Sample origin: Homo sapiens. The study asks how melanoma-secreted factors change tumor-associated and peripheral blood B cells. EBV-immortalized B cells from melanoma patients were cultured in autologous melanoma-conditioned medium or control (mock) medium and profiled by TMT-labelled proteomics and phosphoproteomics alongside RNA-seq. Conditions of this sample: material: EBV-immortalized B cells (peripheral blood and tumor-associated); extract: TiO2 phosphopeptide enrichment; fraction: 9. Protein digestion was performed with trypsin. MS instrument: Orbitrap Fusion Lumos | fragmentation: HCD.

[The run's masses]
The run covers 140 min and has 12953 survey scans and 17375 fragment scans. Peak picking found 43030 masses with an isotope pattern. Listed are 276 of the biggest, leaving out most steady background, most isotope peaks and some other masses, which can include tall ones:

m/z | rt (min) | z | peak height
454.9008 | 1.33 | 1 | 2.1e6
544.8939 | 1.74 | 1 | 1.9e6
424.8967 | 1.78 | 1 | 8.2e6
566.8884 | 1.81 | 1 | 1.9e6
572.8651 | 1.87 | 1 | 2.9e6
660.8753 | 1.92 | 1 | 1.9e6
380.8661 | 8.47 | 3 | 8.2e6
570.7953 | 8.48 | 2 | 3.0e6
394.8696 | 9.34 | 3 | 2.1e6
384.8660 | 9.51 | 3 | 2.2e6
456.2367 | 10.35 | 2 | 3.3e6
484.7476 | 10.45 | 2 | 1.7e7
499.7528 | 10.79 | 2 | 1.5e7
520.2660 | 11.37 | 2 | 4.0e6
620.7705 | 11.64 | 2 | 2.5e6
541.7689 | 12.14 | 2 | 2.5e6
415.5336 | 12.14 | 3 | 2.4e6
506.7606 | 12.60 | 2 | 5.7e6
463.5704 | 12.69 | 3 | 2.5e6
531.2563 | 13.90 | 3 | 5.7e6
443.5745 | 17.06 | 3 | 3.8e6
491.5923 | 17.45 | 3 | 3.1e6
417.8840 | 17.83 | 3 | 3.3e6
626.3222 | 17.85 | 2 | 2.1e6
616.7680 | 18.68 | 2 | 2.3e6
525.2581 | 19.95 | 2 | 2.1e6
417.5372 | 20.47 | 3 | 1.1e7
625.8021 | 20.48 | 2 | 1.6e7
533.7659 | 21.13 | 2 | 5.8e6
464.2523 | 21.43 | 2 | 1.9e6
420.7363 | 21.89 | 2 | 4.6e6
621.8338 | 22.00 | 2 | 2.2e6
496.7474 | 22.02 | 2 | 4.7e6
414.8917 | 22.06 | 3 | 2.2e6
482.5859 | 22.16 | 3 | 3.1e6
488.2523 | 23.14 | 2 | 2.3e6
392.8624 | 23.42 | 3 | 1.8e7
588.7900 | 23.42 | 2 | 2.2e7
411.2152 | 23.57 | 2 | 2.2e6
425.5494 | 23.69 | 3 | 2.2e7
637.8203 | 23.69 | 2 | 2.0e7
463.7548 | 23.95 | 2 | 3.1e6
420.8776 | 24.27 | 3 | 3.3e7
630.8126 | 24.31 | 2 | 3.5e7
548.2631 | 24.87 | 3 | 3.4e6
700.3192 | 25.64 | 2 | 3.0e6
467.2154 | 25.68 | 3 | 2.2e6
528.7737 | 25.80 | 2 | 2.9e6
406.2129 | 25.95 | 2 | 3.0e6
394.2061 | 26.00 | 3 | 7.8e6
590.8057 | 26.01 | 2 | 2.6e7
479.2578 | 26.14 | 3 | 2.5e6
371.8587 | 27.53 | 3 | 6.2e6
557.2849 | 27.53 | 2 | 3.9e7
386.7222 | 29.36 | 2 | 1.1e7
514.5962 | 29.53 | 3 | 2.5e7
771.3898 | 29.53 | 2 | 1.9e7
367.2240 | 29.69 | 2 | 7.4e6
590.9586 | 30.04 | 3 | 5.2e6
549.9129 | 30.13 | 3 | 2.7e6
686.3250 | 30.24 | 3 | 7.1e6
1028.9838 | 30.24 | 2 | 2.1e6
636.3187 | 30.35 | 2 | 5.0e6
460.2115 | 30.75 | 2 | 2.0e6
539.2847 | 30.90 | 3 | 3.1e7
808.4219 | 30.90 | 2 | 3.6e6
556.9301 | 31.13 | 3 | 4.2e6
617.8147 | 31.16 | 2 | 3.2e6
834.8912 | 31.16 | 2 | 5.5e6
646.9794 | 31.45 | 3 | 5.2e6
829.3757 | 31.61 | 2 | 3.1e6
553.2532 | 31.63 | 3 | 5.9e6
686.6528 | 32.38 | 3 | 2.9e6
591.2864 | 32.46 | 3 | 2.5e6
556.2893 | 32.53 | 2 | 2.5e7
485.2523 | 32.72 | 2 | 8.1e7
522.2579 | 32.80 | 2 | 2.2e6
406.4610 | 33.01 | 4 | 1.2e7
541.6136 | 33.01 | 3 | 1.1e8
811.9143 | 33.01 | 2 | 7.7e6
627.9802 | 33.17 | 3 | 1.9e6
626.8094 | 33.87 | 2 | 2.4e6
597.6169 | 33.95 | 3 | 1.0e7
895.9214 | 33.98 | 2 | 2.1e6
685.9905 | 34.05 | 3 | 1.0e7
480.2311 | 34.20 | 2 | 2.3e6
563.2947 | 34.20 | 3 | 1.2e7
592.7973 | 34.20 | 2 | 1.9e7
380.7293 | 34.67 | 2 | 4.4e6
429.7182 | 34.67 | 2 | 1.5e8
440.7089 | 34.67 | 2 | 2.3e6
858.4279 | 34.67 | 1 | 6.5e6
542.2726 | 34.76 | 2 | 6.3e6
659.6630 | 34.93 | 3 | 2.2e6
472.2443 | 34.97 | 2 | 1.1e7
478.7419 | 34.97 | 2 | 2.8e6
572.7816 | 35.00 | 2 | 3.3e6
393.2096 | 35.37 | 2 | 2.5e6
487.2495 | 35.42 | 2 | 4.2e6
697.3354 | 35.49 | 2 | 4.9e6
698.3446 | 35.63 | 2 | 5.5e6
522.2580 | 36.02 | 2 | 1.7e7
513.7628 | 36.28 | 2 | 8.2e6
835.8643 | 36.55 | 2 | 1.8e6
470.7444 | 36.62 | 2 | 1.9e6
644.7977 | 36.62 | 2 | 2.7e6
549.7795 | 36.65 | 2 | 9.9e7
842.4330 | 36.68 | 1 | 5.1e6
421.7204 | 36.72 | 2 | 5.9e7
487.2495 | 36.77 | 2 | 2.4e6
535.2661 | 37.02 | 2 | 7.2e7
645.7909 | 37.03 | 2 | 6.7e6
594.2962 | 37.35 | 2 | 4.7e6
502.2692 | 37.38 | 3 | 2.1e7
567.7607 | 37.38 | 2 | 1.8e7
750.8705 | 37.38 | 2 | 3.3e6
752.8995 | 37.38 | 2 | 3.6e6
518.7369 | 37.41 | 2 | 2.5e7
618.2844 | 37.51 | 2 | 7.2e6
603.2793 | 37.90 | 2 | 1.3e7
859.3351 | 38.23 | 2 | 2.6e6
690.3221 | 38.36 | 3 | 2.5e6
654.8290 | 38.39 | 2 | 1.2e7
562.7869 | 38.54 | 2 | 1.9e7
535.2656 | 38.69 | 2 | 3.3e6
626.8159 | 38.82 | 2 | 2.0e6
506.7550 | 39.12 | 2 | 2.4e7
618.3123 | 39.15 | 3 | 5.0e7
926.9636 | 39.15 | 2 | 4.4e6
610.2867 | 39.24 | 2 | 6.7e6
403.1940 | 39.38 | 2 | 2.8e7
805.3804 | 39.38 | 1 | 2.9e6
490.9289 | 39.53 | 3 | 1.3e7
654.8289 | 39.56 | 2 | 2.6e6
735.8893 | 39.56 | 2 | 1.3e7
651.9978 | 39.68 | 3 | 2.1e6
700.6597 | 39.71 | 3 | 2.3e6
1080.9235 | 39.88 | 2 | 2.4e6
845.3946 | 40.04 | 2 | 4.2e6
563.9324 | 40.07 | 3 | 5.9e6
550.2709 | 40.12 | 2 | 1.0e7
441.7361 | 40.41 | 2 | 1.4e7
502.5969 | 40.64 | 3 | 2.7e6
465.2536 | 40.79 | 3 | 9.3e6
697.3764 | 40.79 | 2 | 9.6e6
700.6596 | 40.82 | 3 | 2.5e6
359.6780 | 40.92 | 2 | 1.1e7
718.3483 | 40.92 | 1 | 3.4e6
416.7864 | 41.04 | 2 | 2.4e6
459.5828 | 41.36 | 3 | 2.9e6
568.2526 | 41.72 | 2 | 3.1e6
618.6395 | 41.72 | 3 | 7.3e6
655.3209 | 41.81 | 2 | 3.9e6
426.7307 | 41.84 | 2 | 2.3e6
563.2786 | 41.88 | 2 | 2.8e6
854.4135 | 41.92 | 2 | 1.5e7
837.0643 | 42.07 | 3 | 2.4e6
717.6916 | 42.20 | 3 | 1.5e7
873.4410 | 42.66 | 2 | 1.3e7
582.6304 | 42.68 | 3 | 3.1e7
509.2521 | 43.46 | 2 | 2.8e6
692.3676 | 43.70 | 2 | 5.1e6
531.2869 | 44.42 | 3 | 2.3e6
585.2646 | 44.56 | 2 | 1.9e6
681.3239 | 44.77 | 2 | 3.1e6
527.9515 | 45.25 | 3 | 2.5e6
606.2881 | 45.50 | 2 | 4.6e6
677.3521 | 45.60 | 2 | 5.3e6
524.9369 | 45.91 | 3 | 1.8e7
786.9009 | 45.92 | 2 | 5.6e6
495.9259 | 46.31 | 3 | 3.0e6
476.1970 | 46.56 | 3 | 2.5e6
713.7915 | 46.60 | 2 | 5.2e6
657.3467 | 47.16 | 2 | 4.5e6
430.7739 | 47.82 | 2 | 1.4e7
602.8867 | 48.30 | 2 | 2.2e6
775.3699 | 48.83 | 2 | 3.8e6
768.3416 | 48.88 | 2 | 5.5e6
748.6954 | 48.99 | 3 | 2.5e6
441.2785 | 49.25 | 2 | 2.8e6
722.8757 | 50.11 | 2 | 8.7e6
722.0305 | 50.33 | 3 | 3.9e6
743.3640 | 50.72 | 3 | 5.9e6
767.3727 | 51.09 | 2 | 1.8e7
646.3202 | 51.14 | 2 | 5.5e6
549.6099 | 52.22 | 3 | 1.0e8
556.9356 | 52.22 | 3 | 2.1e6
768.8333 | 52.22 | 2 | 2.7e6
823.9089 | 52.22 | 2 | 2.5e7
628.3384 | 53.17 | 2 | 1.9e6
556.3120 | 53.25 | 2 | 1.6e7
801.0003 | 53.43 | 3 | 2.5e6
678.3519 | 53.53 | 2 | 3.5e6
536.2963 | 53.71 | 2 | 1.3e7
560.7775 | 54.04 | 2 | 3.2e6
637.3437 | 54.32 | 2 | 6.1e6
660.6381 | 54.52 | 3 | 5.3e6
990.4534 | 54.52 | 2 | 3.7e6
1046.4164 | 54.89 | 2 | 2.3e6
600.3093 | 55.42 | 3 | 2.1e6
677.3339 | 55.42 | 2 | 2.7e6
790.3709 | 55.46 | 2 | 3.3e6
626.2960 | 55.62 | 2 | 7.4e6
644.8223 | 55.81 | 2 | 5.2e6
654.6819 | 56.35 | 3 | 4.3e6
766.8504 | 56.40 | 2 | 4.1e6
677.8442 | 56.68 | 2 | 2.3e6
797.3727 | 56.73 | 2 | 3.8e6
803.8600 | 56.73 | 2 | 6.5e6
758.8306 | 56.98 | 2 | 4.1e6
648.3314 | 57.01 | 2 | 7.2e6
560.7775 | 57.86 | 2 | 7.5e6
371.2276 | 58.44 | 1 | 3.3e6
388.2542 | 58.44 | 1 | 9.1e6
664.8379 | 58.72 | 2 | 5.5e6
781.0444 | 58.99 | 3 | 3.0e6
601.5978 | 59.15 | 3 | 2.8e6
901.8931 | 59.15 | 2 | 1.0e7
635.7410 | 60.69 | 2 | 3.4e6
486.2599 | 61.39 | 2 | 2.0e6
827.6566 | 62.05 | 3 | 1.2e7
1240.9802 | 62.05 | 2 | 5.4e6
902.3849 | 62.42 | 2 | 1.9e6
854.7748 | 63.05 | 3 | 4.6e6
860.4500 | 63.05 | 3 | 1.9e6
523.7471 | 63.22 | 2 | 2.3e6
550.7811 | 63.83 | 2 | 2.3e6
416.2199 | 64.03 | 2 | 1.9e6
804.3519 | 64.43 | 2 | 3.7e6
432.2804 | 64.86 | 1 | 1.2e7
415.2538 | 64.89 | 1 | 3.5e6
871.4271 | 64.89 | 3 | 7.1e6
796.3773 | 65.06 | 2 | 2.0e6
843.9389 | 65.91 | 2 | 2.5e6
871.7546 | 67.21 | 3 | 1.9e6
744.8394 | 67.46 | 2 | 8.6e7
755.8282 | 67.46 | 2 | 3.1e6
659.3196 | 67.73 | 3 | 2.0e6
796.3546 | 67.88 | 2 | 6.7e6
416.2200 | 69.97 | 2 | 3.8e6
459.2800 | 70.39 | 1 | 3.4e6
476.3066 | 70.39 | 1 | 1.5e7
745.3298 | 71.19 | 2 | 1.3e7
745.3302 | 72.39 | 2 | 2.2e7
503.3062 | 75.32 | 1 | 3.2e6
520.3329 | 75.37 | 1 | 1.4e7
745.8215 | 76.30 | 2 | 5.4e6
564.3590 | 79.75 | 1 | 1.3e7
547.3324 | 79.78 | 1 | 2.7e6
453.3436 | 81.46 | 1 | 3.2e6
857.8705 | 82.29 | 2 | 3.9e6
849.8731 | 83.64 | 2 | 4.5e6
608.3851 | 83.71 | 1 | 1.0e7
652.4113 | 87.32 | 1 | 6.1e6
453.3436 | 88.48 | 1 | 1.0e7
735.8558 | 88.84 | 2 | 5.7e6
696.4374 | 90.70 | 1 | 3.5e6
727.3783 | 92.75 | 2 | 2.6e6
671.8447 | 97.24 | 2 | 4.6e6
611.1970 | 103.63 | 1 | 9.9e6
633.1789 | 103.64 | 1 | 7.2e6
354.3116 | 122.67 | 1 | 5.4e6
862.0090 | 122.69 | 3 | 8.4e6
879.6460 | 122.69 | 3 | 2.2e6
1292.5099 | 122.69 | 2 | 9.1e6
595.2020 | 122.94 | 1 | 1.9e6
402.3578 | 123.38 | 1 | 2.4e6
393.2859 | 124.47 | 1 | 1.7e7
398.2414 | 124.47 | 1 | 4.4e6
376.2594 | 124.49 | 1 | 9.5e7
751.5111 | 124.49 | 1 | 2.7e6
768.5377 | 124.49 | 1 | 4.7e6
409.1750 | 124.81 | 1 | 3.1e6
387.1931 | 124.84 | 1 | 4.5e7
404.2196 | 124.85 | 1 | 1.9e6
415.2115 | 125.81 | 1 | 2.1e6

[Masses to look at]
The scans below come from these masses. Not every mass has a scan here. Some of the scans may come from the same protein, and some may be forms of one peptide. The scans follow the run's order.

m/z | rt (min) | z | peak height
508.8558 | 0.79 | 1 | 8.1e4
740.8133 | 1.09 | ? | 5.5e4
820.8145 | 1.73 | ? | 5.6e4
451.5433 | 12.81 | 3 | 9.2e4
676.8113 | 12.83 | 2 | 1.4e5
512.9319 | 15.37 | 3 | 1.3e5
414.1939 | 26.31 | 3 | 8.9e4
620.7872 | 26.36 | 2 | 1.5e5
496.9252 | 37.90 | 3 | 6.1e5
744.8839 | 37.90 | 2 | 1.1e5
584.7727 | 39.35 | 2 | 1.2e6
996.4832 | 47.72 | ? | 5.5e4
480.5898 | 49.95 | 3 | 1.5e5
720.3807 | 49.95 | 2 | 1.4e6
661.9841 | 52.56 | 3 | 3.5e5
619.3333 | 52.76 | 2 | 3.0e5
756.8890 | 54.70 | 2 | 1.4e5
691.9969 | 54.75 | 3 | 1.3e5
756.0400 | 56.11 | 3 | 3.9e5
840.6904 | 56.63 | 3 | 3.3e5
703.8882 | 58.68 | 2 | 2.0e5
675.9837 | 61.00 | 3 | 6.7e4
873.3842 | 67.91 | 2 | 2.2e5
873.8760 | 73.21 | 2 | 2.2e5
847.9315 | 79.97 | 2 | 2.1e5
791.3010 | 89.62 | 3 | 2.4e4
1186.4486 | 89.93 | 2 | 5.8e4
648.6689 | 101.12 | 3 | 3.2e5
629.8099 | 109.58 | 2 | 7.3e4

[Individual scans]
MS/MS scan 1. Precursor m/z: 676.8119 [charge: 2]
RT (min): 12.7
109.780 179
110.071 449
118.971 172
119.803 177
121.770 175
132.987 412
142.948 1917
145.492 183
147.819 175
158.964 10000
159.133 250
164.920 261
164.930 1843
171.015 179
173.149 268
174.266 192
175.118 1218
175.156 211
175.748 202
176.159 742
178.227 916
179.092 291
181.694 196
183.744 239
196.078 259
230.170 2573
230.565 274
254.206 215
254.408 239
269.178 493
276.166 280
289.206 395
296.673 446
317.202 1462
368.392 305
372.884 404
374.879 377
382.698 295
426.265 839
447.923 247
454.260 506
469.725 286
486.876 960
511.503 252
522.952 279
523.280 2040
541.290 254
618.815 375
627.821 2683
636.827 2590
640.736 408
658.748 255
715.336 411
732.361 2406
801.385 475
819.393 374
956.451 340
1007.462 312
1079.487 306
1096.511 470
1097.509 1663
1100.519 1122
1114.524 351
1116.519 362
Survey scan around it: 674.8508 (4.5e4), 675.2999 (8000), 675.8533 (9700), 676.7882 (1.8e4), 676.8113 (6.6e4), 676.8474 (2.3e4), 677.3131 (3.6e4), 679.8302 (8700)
Candidate: [TMT6plex]-SHS[Phospho]PSGSQTR (98%)
Identified fragments:
- y1+, 175.118
- y2+, 276.166
- y7+, 732.361
- b1+, 317.202
- b2+, 454.260
- y7-NH3+, 715.336
- y8-H3PO4+, 801.385
- y9-H3PO4++, 469.725
- b3-H3PO4+, 523.280
- b6-H3PO4++, 382.698
- a1+, 289.206
- a2+, 426.265
- precursor-H3PO4++, 627.821
- immonium H, 110.071
- tag ion, 230.170

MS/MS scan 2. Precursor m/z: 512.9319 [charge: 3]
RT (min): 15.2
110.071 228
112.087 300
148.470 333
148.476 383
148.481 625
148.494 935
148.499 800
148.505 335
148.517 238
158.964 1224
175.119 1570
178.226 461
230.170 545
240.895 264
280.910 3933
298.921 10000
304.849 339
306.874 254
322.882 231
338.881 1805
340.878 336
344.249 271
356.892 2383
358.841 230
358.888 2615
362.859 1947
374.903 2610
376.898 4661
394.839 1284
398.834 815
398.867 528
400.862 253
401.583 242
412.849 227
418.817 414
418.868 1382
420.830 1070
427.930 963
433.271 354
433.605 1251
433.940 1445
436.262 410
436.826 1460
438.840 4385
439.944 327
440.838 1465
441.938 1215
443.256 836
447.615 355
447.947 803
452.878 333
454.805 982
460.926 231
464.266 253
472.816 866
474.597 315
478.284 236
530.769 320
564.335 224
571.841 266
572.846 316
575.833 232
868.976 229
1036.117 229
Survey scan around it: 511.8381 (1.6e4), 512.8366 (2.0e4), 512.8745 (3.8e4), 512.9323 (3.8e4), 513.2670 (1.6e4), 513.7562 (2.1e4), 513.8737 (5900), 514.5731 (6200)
Candidate: unassigned

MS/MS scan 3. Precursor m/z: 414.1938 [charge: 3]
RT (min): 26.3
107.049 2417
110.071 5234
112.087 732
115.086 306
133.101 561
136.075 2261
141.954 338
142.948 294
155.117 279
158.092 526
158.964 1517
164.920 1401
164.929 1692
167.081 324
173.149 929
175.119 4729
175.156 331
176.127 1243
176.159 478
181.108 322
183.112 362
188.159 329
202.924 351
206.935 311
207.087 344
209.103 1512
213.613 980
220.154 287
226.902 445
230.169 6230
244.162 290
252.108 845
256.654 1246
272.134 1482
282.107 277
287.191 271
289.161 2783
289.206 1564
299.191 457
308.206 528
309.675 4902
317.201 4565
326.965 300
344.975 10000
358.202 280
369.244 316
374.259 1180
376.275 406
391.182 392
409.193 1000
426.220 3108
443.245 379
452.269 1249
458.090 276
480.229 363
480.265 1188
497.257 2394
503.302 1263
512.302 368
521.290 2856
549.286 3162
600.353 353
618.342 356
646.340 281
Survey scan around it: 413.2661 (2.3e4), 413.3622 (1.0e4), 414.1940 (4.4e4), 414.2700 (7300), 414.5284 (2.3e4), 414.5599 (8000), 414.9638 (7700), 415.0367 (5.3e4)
Candidate: [TMT6plex]-SYS[Phospho]PAHNR (99%)
Identified fragments:
- y1+, 175.119
- y2+, 289.161
- y3+, 426.220
- y3++, 213.613
- y4+, 497.257
- b1+, 317.201
- b2+, 480.265
- y1-NH3+, 158.092
- y2-NH3+, 272.134
- y3-NH3+, 409.193
- y4-NH3+, 480.229
- b3-H3PO4+, 549.286
- b4-H3PO4+, 646.340
- a1+, 289.206
- a2+, 452.269
- AH-CO internal, 181.108
- AH internal, 209.103
- HN internal, 252.108
- immonium H, 110.071
- immonium R-NH3, 112.087
- immonium Y, 136.075
- tag ion, 230.169

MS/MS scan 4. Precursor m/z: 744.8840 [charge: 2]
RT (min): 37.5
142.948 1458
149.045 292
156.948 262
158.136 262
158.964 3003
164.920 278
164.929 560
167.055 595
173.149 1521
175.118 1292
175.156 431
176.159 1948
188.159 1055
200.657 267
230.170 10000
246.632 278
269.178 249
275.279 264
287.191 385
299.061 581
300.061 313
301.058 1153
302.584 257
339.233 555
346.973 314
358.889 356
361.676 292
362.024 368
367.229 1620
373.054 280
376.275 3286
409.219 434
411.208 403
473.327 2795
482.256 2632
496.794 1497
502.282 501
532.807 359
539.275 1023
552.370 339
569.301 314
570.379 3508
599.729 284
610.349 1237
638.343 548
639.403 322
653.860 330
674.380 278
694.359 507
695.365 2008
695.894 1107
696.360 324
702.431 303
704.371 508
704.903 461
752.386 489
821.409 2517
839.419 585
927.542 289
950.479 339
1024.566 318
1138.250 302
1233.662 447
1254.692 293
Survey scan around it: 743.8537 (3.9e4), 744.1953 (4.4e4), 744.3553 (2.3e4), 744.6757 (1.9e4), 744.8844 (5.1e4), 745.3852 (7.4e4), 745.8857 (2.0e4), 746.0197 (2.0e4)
Candidate: [TMT6plex]-DHNVGS[Phospho]PPK[TMT6plex] (75%) or [TMT6plex]-HDNVGS[Phospho]PPK[TMT6plex] (25%)
Identified fragments (top candidate):
- y1+, 376.275
- y2+, 473.327
- y3+, 570.379
- b2+, 482.256
- b4+, 695.365
- b5+, 752.386
- y3-H2O+, 552.370
- y4-H3PO4+, 639.403
- b6-H3PO4+, 821.409
- b6-H3PO4++, 411.208
- precursor-H3PO4++, 695.894
- tag ion, 230.170

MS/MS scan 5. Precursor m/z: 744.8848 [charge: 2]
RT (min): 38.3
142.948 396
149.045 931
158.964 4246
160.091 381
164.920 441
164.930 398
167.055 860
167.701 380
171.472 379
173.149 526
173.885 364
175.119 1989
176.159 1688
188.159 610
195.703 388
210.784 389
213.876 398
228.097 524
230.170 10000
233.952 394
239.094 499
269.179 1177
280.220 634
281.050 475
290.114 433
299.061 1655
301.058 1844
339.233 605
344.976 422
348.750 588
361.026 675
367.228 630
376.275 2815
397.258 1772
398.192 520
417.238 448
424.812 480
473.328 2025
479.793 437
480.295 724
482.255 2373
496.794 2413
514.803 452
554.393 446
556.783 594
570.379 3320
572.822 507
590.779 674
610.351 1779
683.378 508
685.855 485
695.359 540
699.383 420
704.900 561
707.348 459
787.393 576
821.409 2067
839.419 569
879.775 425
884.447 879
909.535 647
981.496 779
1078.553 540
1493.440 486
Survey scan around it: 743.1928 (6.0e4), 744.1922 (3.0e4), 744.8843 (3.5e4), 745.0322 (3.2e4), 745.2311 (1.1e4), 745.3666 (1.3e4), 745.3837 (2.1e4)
Candidate: [TMT6plex]-DHNVGS[Phospho]PPK[TMT6plex] (95%)
Identified fragments:
- y1+, 376.275
- y2+, 473.328
- y3+, 570.379
- b2+, 482.255
- b4+, 695.359
- y7-H3PO4+, 909.535
- b6-H3PO4+, 821.409
- tag ion, 230.170

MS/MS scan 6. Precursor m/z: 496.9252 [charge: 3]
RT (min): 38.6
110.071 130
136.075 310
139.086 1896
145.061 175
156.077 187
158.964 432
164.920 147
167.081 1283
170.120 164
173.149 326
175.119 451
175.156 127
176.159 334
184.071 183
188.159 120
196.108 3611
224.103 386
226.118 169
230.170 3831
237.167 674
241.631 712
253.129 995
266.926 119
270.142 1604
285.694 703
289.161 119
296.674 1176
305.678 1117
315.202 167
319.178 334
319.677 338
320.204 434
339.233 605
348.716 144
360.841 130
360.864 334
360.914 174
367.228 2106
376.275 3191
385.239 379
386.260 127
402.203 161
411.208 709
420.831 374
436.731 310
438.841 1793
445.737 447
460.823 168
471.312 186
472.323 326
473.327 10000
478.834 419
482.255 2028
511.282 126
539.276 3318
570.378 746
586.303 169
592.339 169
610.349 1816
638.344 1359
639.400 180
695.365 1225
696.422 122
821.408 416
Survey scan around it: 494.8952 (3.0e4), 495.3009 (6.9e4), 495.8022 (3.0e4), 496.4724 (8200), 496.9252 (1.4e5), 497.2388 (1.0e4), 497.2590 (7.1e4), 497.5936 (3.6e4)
Same neutral mass as scan 5, in a different charge state and at about the same time. Recurring here: that scan's b2+, b4+, y1+, y2+ and y3+.
Candidate: [TMT6plex]-DHNVGS[Phospho]PPK[TMT6plex] (98%)
Identified fragments:
- y1+, 376.275
- y2+, 473.327
- y2++, 237.167
- y3+, 570.378
- y3++, 285.694
- b2+, 482.255
- b2++, 241.631
- b4+, 695.365
- y4-H3PO4+, 639.400
- y4-H3PO4++, 320.204
- y5-H3PO4+, 696.422
- y5-H3PO4++, 348.716
- b6-H3PO4+, 821.408
- b6-H3PO4++, 411.208
- immonium H, 110.071
- tag ion, 230.170

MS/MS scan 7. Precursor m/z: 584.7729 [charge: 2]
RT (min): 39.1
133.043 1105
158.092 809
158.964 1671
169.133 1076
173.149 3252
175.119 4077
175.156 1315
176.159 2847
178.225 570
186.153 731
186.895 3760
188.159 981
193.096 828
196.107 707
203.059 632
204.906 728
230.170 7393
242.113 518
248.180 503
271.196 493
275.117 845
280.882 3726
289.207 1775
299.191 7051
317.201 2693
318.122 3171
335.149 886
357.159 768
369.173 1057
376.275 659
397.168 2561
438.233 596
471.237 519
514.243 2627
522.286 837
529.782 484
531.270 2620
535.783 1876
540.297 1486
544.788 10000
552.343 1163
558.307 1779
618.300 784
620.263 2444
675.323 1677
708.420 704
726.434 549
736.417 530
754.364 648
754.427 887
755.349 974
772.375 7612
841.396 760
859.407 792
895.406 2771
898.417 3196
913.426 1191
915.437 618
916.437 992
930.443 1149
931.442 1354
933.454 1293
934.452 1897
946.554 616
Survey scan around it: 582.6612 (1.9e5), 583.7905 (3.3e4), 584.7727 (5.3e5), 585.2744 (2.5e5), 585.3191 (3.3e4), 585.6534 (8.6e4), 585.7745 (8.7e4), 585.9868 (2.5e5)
Candidate: [TMT6plex]-S[Phospho]PGSPVC[Carbamidomethyl]R (99%)
Identified fragments:
- y1+, 175.119
- y2+, 335.149
- y4+, 531.270
- y5+, 618.300
- y6+, 675.323
- y7+, 772.375
- b1+, 397.168
- y1-NH3+, 158.092
- y2-NH3+, 318.122
- y4-NH3+, 514.243
- y7-H2O+, 754.364
- y7-NH3+, 755.349
- b4-H3PO4+, 540.297
- b4-H2O+, 620.263
- b6-H3PO4+, 736.417
- a1+, 369.173
- precursor-H3PO4++, 535.783
- PGS internal, 242.113
- PVC[Carbamidomethyl] internal, 357.159
- PGSPV internal, 438.233
- immonium C(cam), 133.043
- tag ion, 230.170

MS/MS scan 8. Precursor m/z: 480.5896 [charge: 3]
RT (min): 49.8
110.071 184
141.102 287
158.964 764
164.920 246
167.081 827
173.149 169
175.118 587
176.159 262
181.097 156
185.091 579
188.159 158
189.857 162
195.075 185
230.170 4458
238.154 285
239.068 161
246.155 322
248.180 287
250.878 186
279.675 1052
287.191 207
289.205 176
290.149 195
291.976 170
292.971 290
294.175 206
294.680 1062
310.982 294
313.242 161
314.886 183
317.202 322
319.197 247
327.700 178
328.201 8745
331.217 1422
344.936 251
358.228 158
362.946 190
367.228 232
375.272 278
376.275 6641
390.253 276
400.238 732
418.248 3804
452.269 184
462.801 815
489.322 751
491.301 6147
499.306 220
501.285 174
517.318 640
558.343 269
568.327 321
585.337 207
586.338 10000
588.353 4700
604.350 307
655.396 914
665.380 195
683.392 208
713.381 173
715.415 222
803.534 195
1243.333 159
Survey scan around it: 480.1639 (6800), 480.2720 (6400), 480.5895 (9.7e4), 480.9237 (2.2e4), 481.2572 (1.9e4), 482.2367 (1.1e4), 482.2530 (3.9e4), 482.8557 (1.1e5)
Candidate: [TMT6plex]-TSVS[Phospho]PAPDK[TMT6plex] (99%)
Identified fragments:
- y1+, 376.275
- y2+, 491.301
- y2++, 246.155
- y3+, 588.353
- y3++, 294.680
- b1+, 331.217
- b2+, 418.248
- b3+, 517.318
- b2-H2O+, 400.238
- b3-H2O+, 499.306
- b4-H3PO4+, 586.338
- b5-H3PO4+, 683.392
- a2+, 390.253
- a3+, 489.322
- tag ion, 230.170

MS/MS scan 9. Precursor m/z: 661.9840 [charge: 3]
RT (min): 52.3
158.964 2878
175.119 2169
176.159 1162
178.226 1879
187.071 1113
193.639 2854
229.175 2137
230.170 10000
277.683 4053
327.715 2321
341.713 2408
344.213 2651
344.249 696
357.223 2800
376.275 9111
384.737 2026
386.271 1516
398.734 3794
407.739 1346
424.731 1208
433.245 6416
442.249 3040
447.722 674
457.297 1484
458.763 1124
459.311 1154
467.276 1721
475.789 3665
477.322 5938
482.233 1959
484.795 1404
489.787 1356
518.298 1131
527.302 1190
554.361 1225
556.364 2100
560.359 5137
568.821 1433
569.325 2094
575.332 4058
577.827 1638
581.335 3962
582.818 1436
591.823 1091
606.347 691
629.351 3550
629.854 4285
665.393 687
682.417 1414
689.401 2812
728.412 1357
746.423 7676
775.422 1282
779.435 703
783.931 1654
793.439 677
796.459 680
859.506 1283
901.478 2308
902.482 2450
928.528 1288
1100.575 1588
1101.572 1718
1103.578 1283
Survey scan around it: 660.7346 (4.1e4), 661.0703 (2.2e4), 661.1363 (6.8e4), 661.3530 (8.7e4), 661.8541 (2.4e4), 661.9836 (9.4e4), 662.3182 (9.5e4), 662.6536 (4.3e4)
Candidate: [TMT6plex]-RVS[Phospho]QNSLGEM[Oxidation]T[Phospho]K[TMT6plex] (80%) or [TMT6plex]-RVS[Phospho]QNS[Phospho]LGEM[Oxidation]TK[TMT6plex] (20%)
Identified fragments (top candidate):
- y1+, 376.275
- b1+, 386.271
- b1++, 193.639
- b5++, 447.722
- y2-H3PO4+, 459.311
- y3-H3PO4+, 606.347
- b3-H3PO4+, 554.361
- b3-H3PO4++, 277.683
- b4-H3PO4+, 682.417
- b4-H3PO4++, 341.713
- b5-H3PO4+, 796.459
- b5-H3PO4++, 398.734
- b6-H3PO4++, 442.249
- b6-H2O++, 482.233
- b8-H3PO4++, 527.302
- b9-H3PO4++, 591.823
- tag ion, 230.170

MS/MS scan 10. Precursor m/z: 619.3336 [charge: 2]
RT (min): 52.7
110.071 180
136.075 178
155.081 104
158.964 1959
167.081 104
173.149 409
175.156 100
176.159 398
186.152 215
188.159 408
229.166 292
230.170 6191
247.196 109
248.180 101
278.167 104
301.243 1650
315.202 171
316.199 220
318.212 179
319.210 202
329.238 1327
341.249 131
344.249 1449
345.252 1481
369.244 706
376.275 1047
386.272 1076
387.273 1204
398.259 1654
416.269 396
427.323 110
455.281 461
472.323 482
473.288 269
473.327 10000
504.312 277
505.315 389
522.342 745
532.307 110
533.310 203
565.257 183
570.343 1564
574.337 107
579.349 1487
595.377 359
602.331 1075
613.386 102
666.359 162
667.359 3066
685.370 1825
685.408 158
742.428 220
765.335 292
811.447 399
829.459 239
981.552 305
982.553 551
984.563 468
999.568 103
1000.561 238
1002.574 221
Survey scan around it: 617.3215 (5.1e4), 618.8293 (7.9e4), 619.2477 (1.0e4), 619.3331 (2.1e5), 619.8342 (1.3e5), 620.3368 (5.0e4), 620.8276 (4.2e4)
Candidate: [TMT6plex]-VS[Phospho]GPDPK[TMT6plex] (80%)
Identified fragments:
- y1+, 376.275
- y2+, 473.327
- y4+, 685.408
- y5+, 742.428
- b1+, 329.238
- b5+, 765.335
- y6-H3PO4+, 811.447
- b2-H3PO4+, 398.259
- b3-H3PO4+, 455.281
- b5-H3PO4+, 667.359
- a1+, 301.243
- precursor-H3PO4++, 570.343
- GP internal, 155.081
- tag ion, 230.170

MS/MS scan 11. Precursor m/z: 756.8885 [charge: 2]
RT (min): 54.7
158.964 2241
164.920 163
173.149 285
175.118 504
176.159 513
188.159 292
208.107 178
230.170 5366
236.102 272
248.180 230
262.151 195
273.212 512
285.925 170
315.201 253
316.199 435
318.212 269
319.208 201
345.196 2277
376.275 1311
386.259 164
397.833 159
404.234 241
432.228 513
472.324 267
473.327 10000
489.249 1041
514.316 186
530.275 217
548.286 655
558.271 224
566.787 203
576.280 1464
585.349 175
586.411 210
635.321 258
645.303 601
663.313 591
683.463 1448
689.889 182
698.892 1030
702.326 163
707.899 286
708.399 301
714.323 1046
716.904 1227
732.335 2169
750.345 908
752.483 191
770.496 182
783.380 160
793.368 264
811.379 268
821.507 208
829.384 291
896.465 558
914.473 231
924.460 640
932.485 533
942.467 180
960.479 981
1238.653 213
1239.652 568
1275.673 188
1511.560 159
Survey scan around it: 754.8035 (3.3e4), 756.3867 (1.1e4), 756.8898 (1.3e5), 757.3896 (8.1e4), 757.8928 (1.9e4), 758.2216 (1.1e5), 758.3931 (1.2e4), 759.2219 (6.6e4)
Candidate: [TMT6plex]-DSGSSS[Phospho]PLPK[TMT6plex] (90%) or [TMT6plex]-DSGSS[Phospho]SPLPK[TMT6plex] (10%)
Identified fragments (top candidate):
- y1+, 376.275
- y2+, 473.327
- y3+, 586.411
- y4+, 683.463
- b1+, 345.196
- b2+, 432.228
- b3+, 489.249
- b4+, 576.280
- b5+, 663.313
- y5-H3PO4+, 752.483
- b4-H2O+, 558.271
- b5-H2O+, 645.303
- b6-H3PO4+, 732.335
- b7-H3PO4+, 829.384
- b8-H3PO4+, 942.467
- a2+, 404.234
- a4+, 548.286
- a5+, 635.321
- precursor-H3PO4++, 707.899
- tag ion, 230.170
- precursor-H3PO4++ isotope, 708.399

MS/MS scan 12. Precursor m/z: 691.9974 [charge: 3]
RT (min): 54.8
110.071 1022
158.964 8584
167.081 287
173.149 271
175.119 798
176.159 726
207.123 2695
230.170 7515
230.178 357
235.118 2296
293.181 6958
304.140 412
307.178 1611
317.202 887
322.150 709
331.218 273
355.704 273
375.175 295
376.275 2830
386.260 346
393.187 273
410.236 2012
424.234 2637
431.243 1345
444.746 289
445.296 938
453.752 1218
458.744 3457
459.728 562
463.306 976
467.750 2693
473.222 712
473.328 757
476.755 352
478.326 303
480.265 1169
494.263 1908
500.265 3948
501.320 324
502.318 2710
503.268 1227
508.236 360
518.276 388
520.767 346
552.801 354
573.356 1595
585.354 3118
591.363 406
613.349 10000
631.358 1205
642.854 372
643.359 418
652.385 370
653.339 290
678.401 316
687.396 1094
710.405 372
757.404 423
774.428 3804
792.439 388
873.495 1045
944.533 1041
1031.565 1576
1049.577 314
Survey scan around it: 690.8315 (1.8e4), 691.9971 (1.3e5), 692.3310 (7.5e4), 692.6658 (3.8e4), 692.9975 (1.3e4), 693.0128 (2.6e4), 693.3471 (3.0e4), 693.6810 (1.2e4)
Candidate: [TMT6plex]-SNS[Phospho]LPHSAVSNAGS[Phospho]K[TMT6plex] (98%)
Identified fragments:
- y1+, 376.275
- y5++, 393.187
- b1+, 317.202
- b2+, 431.243
- b6++, 473.222
- y2-H3PO4+, 445.296
- y3-H3PO4+, 502.318
- y4-H3PO4+, 573.356
- y5-H3PO4+, 687.396
- y6-H3PO4+, 774.428
- y7-H3PO4+, 873.495
- y8-H3PO4+, 944.533
- y9-H3PO4+, 1031.565
- b3-H3PO4+, 500.265
- b4-H3PO4+, 613.349
- b5-H3PO4+, 710.405
- b6-H3PO4++, 424.234
- b7-H3PO4++, 467.750
- b8-H3PO4++, 503.268
- b9-H3PO4++, 552.801
- b11-H3PO4++, 653.339
- PH-CO internal, 207.123
- PH internal, 235.118
- PHS-H2O internal, 304.140
- PHS internal, 322.150
- immonium H, 110.071
- tag ion, 230.170

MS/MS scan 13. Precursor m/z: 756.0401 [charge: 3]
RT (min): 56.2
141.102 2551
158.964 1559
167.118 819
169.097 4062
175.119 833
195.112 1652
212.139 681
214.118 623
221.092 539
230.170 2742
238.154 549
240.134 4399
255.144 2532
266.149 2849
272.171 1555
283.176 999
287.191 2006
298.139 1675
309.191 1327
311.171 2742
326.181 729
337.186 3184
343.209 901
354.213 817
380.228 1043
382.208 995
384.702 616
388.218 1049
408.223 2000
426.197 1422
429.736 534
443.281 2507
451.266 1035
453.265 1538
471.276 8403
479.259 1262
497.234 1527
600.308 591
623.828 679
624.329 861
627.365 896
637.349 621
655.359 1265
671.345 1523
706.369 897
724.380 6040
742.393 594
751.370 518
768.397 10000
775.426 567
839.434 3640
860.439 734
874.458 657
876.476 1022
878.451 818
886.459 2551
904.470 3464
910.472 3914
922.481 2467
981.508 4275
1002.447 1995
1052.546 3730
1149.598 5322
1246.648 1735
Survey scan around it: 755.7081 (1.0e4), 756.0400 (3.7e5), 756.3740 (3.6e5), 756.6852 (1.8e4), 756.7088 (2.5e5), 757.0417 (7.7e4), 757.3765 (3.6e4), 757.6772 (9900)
Candidate: [TMT6plex]-GPSPSS[Phospho]PTPPAAAAPAEQAPR (60%) or [TMT6plex]-GPSPSSPT[Phospho]PPAAAAPAEQAPR (30%) or [TMT6plex]-GPS[Phospho]PSSPTPPAAAAPAEQAPR (5%)
Identified fragments (top candidate):
- y1+, 175.119
- y2+, 272.171
- y3+, 343.209
- y5+, 600.308
- y6+, 671.345
- y7+, 768.397
- y7++, 384.702
- y8+, 839.434
- y9+, 910.472
- y10+, 981.508
- y11+, 1052.546
- y12+, 1149.598
- y13+, 1246.648
- y13++, 623.828
- b1+, 287.191
- b3+, 471.276
- b5+, 655.359
- y2-NH3+, 255.144
- y3-NH3+, 326.181
- y7-NH3+, 751.370
- b3-H2O+, 453.265
- b5-H2O+, 637.349
- b6-H3PO4+, 724.380
- b8-H3PO4+, 922.481
- b8-H2O+, 1002.447
- a3+, 443.281
- a5+, 627.365
- PA-CO internal, 141.102
- PP-CO internal, 167.118
- PA internal, 169.097
- PP internal, 195.112
- AAA internal, 214.118
- PAA internal, 240.134
- PPA internal, 266.149
- PAE internal, 298.139
- PAAA internal, 311.171
- PPAA internal, 337.186
- PAAAA internal, 382.208
- PPAAA internal, 408.223
- PAEQ internal, 426.197
- PPAAAA internal, 479.259
- PAEQA internal, 497.234
- tag ion, 230.170
- y13++ isotope, 624.329

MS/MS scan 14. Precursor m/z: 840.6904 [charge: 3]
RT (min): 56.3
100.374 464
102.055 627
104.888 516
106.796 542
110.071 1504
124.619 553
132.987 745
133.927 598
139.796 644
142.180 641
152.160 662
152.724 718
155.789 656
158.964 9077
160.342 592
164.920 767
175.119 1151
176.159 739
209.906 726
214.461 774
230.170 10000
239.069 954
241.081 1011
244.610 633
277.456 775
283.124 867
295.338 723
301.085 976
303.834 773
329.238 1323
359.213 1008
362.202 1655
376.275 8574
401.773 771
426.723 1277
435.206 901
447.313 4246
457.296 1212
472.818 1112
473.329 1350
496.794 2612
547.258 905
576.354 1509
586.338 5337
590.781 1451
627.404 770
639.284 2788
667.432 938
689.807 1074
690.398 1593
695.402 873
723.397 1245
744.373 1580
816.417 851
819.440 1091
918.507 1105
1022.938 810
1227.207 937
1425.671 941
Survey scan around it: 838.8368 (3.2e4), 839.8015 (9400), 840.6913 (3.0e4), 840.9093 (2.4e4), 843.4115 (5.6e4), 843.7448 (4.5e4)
Candidate: [TMT6plex]-VQEHEDS[Phospho]GDS[Phospho]EVENEAK[TMT6plex] (99%)
Identified fragments:
- y1+, 376.275
- y2+, 447.313
- y3+, 576.354
- y4+, 690.398
- y5+, 819.440
- y6+, 918.507
- b1+, 329.238
- b2+, 457.296
- b3+, 586.338
- b4+, 723.397
- b4++, 362.202
- b5++, 426.723
- b8-H3PO4++, 547.258
- a4+, 695.402
- immonium E, 102.055
- immonium H, 110.071
- tag ion, 230.170

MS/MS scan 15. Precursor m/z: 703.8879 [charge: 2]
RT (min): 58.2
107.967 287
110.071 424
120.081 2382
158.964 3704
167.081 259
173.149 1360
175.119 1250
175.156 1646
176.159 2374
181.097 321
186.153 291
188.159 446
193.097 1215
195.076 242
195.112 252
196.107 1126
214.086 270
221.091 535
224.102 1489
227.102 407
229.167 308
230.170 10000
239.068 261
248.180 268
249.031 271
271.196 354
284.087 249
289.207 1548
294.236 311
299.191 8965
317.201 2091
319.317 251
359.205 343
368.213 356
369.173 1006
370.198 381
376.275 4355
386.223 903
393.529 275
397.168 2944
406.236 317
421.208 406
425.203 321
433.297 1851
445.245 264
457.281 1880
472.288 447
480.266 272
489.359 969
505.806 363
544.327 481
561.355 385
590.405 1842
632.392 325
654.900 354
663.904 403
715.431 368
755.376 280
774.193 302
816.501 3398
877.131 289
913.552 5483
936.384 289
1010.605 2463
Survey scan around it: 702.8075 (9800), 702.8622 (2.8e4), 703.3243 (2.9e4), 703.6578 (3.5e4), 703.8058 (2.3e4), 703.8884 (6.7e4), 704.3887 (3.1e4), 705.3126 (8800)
Candidate: [TMT6plex]-S[Phospho]PPPETIK[TMT6plex] (50%) or [TMT6plex]-S[Phospho]PPPETLK[TMT6plex] (50%)
Identified fragments (top candidate):
- y1+, 376.275
- y2+, 489.359
- y3+, 590.405
- y5+, 816.501
- y6+, 913.552
- y6++, 457.281
- y7+, 1010.605
- y7++, 505.806
- b1+, 397.168
- a1+, 369.173
- precursor-H3PO4++, 654.900
- PPPE internal, 421.208
- PPET internal, 425.203
- tag ion, 230.170

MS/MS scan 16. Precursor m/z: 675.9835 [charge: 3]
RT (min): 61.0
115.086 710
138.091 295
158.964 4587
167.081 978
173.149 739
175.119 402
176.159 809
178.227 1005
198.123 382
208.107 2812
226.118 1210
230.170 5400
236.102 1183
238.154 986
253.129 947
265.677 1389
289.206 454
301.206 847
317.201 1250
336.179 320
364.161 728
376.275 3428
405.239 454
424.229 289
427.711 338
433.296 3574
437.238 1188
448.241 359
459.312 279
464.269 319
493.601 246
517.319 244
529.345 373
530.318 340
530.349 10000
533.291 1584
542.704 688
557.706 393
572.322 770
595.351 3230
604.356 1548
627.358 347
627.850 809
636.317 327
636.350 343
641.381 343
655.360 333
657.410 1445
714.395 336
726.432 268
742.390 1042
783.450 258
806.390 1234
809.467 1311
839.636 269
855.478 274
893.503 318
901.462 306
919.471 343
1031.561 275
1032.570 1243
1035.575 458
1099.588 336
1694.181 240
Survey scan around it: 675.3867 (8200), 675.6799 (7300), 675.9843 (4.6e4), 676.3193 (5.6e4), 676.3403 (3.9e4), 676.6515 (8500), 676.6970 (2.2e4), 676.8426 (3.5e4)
Candidate: [TMT6plex]-AM[Oxidation]STTS[Phospho]ISS[Phospho]PQPGK[TMT6plex] (30%) or [TMT6plex]-AM[Oxidation]STT[Phospho]SISS[Phospho]PQPGK[TMT6plex] (25%) or [TMT6plex]-AM[Oxidation]STTSIS[Phospho]S[Phospho]PQPGK[TMT6plex] (20%) or [TMT6plex]-AM[Oxidation]STT[Phospho]SIS[Phospho]SPQPGK[TMT6plex] (5%)
Identified fragments (top candidate):
- y1+, 376.275
- y2+, 433.296
- y3+, 530.349
- y3++, 265.677
- b1+, 301.206
- b2+, 448.241
- b4+, 636.317
- y4-NH3+, 641.381
- b4-CH4SO+, 572.322
- b6-H3PO4+, 806.390
- b7-H3PO4+, 919.471
- tag ion, 230.170

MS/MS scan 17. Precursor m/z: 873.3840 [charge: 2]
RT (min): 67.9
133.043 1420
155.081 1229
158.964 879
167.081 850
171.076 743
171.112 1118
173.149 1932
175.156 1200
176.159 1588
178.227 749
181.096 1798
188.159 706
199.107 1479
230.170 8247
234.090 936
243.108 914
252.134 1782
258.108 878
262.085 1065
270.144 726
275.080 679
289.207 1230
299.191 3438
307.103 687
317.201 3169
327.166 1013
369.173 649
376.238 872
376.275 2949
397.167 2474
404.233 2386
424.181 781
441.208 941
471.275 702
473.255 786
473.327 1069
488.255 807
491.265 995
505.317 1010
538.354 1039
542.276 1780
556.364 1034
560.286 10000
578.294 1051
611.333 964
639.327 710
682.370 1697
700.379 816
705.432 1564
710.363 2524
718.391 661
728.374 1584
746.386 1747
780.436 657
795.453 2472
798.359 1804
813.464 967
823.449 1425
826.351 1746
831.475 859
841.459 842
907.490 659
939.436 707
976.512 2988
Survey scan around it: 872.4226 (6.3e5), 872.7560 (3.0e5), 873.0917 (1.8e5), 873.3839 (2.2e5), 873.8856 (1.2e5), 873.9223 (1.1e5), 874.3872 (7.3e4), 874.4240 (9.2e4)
Candidate: [TMT6plex]-SSSS[Phospho]PALPTAGNC[Carbamidomethyl]TS (80%)
Identified fragments:
- b1+, 317.201
- b2+, 404.233
- b3+, 491.265
- b6+, 826.351
- b7+, 939.436
- b3-H2O+, 473.255
- b4-H3PO4+, 560.286
- b6-H3PO4+, 728.374
- b7-H3PO4+, 841.459
- a1+, 289.207
- a2+, 376.238
- a6+, 798.359
- AGN internal, 243.108
- PTA-H2O internal, 252.134
- PTA internal, 270.144
- PTAG internal, 327.166
- PTAGN internal, 441.208
- immonium C(cam), 133.043
- tag ion, 230.170

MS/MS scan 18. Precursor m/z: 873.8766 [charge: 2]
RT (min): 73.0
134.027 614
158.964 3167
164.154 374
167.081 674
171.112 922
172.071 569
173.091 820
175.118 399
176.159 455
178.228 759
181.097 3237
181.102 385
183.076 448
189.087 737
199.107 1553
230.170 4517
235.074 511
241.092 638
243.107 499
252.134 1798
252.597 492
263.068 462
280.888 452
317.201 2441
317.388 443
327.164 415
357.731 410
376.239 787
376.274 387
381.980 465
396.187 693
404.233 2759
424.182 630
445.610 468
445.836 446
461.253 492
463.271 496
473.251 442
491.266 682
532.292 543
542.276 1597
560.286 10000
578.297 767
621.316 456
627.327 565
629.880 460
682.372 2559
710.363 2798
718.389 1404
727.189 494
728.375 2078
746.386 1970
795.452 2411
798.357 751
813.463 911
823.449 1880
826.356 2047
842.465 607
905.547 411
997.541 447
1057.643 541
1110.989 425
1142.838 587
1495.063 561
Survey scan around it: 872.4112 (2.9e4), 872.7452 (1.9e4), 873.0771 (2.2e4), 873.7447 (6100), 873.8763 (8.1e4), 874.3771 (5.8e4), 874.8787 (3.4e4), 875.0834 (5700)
Candidate: [TMT6plex]-SSSSPALPT[Phospho]AGNC[Carbamidomethyl]TS via the M+1 peak (25%) or [TMT6plex]-SSSSPALPTAGNC[Carbamidomethyl]TS[Phospho] via the M+1 peak (15%) or [TMT6plex]-SSSSPALPTAGNC[Carbamidomethyl]T[Phospho]S via the M+1 peak (15%) or [TMT6plex]-SSSSPALPT[Phospho]AGN[Deamidated]C[Carbamidomethyl]TS (5%)
Identified fragments (top candidate):
- b1+, 317.201
- b2+, 404.233
- b3+, 491.266
- b4+, 578.297
- b6+, 746.386
- y2-H2O+, 189.087
- b3-H2O+, 473.251
- b4-H2O+, 560.286
- b6-H2O+, 728.375
- a2+, 376.239
- a3+, 463.271
- a6+, 718.389
- AGN internal, 243.107
- tag ion, 230.170

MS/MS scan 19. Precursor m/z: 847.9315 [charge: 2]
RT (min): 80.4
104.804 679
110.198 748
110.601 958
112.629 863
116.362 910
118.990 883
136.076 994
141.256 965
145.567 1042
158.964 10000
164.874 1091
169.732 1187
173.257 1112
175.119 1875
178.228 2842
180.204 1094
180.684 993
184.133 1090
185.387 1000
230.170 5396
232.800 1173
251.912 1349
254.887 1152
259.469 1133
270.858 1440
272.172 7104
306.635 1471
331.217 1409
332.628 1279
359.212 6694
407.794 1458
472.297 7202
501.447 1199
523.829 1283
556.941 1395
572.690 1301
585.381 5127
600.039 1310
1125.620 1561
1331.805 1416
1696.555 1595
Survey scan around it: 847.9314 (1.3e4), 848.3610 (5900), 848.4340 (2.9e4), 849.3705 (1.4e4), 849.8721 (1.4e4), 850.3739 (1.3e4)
Candidate: [TMT6plex]-ELILGSETPSS[Phospho]PR (50%) or [TMT6plex]-ELILGS[Phospho]ETPSSPR (20%) or [TMT6plex]-ELILGSET[Phospho]PSSPR (15%) or [TMT6plex]-ELILGSETPS[Phospho]SPR (5%)
Identified fragments (top candidate):
- y1+, 175.119
- y2+, 272.172
- b1+, 359.212
- b2+, 472.297
- b3+, 585.381
- a1+, 331.217
- tag ion, 230.170

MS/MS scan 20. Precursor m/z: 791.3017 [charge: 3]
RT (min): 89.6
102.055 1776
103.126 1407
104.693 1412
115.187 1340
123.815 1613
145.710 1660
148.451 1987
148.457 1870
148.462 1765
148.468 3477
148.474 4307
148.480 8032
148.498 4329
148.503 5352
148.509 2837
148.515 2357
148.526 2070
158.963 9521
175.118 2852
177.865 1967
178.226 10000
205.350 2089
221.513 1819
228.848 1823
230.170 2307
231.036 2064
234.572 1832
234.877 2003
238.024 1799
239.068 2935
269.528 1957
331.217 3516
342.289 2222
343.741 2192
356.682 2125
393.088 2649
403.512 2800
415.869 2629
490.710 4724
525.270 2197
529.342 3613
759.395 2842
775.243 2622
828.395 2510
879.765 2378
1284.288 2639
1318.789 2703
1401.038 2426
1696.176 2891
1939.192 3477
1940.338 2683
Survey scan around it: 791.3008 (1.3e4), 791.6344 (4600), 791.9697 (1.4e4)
Candidate: [TMT6plex]-TSS[Phospho]DDES[Phospho]EEDEDDLLQR (40%) or [TMT6plex]-TS[Phospho]S[Phospho]DDESEEDEDDLLQR (30%) or [TMT6plex]-TS[Phospho]SDDES[Phospho]EEDEDDLLQR (20%)
Identified fragments (top candidate):
- y1+, 175.118
- y4+, 529.342
- y6+, 759.395
- b1+, 331.217
- immonium E, 102.055
- tag ion, 230.170

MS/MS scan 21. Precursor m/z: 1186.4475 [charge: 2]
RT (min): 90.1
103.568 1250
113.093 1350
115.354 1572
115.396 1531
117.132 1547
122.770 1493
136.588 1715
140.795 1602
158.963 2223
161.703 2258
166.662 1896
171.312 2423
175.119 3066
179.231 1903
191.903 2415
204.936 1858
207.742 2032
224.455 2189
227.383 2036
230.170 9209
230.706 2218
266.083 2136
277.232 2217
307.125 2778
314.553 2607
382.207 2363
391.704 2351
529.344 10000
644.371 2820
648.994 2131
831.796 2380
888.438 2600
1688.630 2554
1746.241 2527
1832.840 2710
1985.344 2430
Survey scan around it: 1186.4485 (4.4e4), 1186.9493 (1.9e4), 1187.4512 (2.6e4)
Candidate: [TMT6plex]-TSS[Phospho]DDES[Phospho]EEDEDDLLQR (25%) or [TMT6plex]-TS[Phospho]SDDES[Phospho]EEDEDDLLQR (25%) or [TMT6plex]-TS[Phospho]S[Phospho]DDESEEDEDDLLQR (15%) or [TMT6plex]-T[Phospho]SSDDES[Phospho]EEDEDDLLQR (10%)
Identified fragments (top candidate):
- y1+, 175.119
- y4+, 529.344
- y5+, 644.371
- y7+, 888.438
- tag ion, 230.170

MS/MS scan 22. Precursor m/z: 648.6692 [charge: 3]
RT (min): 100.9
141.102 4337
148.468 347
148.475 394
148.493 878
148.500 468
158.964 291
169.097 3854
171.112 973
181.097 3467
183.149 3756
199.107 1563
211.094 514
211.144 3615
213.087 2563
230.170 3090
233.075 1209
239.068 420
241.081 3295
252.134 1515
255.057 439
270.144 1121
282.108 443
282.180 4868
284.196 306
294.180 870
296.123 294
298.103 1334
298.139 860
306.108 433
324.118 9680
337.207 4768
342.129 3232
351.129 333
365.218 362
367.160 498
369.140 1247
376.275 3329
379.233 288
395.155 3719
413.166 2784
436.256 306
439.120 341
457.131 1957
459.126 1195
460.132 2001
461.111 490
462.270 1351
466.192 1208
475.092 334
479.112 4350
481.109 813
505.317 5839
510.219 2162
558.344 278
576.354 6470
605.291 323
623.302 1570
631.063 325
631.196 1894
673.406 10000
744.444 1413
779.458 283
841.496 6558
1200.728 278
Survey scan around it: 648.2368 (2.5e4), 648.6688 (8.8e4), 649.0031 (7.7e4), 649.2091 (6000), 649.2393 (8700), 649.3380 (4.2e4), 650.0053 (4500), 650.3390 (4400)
Candidate: [Acetyl]-SET[Phospho]APLAPTIPAPAEK[TMT6plex] (55%) or [Acetyl]-S[Phospho]ETAPLAPTIPAPAEK[TMT6plex] (40%)
Identified fragments (top candidate):
- y1+, 376.275
- y2+, 505.317
- y3+, 576.354
- y4+, 673.406
- y4++, 337.207
- y5+, 744.444
- y6+, 841.496
- y3-H2O+, 558.344
- b2-H2O+, 241.081
- b3-H3PO4+, 342.129
- b4-H3PO4+, 413.166
- b5-H3PO4+, 510.219
- b6-H3PO4+, 623.302
- APT-H2O internal, 252.134
- APT internal, 270.144
- APL internal, 282.180
- PAE internal, 298.139
- PLAP internal, 379.233
- tag ion, 230.170

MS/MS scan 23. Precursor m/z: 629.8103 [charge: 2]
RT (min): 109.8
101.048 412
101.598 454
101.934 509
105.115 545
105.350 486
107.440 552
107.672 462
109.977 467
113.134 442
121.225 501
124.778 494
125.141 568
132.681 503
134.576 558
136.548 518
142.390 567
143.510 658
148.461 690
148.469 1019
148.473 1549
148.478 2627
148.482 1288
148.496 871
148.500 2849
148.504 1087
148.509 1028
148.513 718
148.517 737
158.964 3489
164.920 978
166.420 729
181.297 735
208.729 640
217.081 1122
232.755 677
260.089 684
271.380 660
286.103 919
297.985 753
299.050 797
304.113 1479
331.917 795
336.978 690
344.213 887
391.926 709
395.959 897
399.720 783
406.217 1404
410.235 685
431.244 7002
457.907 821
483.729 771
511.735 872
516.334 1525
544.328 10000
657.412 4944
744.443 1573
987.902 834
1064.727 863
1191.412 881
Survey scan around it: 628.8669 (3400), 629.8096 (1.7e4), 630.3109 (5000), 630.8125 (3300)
Candidate: [TMT6plex]-NSLLSLSDT[Phospho] (55%) or [TMT6plex]-NSLLSLS[Phospho]DT (40%)
Identified fragments (top candidate):
- b1+, 344.213
- b2+, 431.244
- b3+, 544.328
- b4+, 657.412
- b5+, 744.443
- y2-H3PO4+, 217.081
- y3-H3PO4+, 304.113
- a3+, 516.334

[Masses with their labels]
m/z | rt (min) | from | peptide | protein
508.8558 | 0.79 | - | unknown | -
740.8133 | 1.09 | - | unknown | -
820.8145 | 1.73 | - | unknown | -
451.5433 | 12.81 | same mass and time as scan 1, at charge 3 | [TMT6plex]-SHS[Phospho]PSGSQTR | RBBP6
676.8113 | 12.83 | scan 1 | [TMT6plex]-SHS[Phospho]PSGSQTR | RBBP6
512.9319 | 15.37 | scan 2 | unknown | -
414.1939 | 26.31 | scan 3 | [TMT6plex]-SYS[Phospho]PAHNR | THRAP3
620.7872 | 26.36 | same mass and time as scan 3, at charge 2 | [TMT6plex]-SYS[Phospho]PAHNR | THRAP3
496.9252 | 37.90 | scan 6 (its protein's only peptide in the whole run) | [TMT6plex]-DHNVGS[Phospho]PPK[TMT6plex] | BLTP3B (rests on one peptide)
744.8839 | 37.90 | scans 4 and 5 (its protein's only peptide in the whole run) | [TMT6plex]-DHNVGS[Phospho]PPK[TMT6plex] | BLTP3B (rests on one peptide)
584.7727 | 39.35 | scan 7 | [TMT6plex]-S[Phospho]PGSPVC[Carbamidomethyl]R | GLCCI1
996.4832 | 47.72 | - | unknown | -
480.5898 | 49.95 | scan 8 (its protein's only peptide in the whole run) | [TMT6plex]-TSVS[Phospho]PAPDK[TMT6plex] | ZNF217 (rests on one peptide)
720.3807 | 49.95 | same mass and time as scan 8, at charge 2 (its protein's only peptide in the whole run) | [TMT6plex]-TSVS[Phospho]PAPDK[TMT6plex] | ZNF217 (rests on one peptide)
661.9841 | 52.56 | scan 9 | [TMT6plex]-RVS[Phospho]QNSLGEM[Oxidation]T[Phospho]K[TMT6plex] (site uncertain) | KIDINS220
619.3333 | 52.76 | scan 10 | [TMT6plex]-VS[Phospho]GPDPK[TMT6plex] (uncertain) | -
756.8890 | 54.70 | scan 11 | [TMT6plex]-DSGSSS[Phospho]PLPK[TMT6plex] (site uncertain) | GLCCI1
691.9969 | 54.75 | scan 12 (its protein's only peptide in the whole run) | [TMT6plex]-SNS[Phospho]LPHSAVSNAGS[Phospho]K[TMT6plex] | WDR20 (rests on one peptide)
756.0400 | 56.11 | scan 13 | [TMT6plex]-GPSPSS[Phospho]PTPPAAAAPAEQAPR (site uncertain) | GLCCI1
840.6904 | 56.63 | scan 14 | [TMT6plex]-VQEHEDS[Phospho]GDS[Phospho]EVENEAK[TMT6plex] | UTP18
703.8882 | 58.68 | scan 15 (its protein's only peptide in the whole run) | [TMT6plex]-S[Phospho]PPPETIK[TMT6plex] (I or L uncertain) | CACNA1G (or a close relative) (rests on one peptide)
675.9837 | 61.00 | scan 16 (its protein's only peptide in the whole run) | [TMT6plex]-AM[Oxidation]STTS[Phospho]ISS[Phospho]PQPGK[TMT6plex] (site uncertain) | DBNL (rests on one peptide)
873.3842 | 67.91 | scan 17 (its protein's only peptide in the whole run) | [TMT6plex]-SSSS[Phospho]PALPTAGNC[Carbamidomethyl]TS (uncertain) | PER1, if the peptide is right (rests on one peptide)
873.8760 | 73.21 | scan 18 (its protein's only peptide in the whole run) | [TMT6plex]-SSSSPALPT[Phospho]AGNC[Carbamidomethyl]TS via the M+1 peak (only a guess) | PER1, if the peptide is right (rests on one peptide)
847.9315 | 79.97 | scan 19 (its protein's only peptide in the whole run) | [TMT6plex]-ELILGSETPSS[Phospho]PR (site uncertain) | ACD (rests on one peptide)
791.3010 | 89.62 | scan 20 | [TMT6plex]-TSS[Phospho]DDES[Phospho]EEDEDDLLQR (site uncertain) | UTP18
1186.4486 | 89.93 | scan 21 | [TMT6plex]-TSS[Phospho]DDES[Phospho]EEDEDDLLQR (only a guess) | UTP18, if the peptide is right
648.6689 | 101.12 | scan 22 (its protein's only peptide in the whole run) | [Acetyl]-SET[Phospho]APLAPTIPAPAEK[TMT6plex] (site uncertain) | H1-3 (rests on one peptide)
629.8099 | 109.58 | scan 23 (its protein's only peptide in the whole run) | [TMT6plex]-NSLLSLSDT[Phospho] (site uncertain) | EIF3M (rests on one peptide)

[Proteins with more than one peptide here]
- Scans 7, 11 and 13: 3 peptides of Glucocorticoid-induced transcript 1 protein (GLCCI1, Q86VQ1). These scans cover residues 103-123, 145-152 and 393-402 of its 547 residues.
- Scans 14 and 20: 2 peptides of U3 small nucleolar RNA-associated protein 18 homolog (UTP18, Q9Y5J1). These scans cover residues 115-131 and 204-220 of its 556 residues. Scan 21 may belong here too.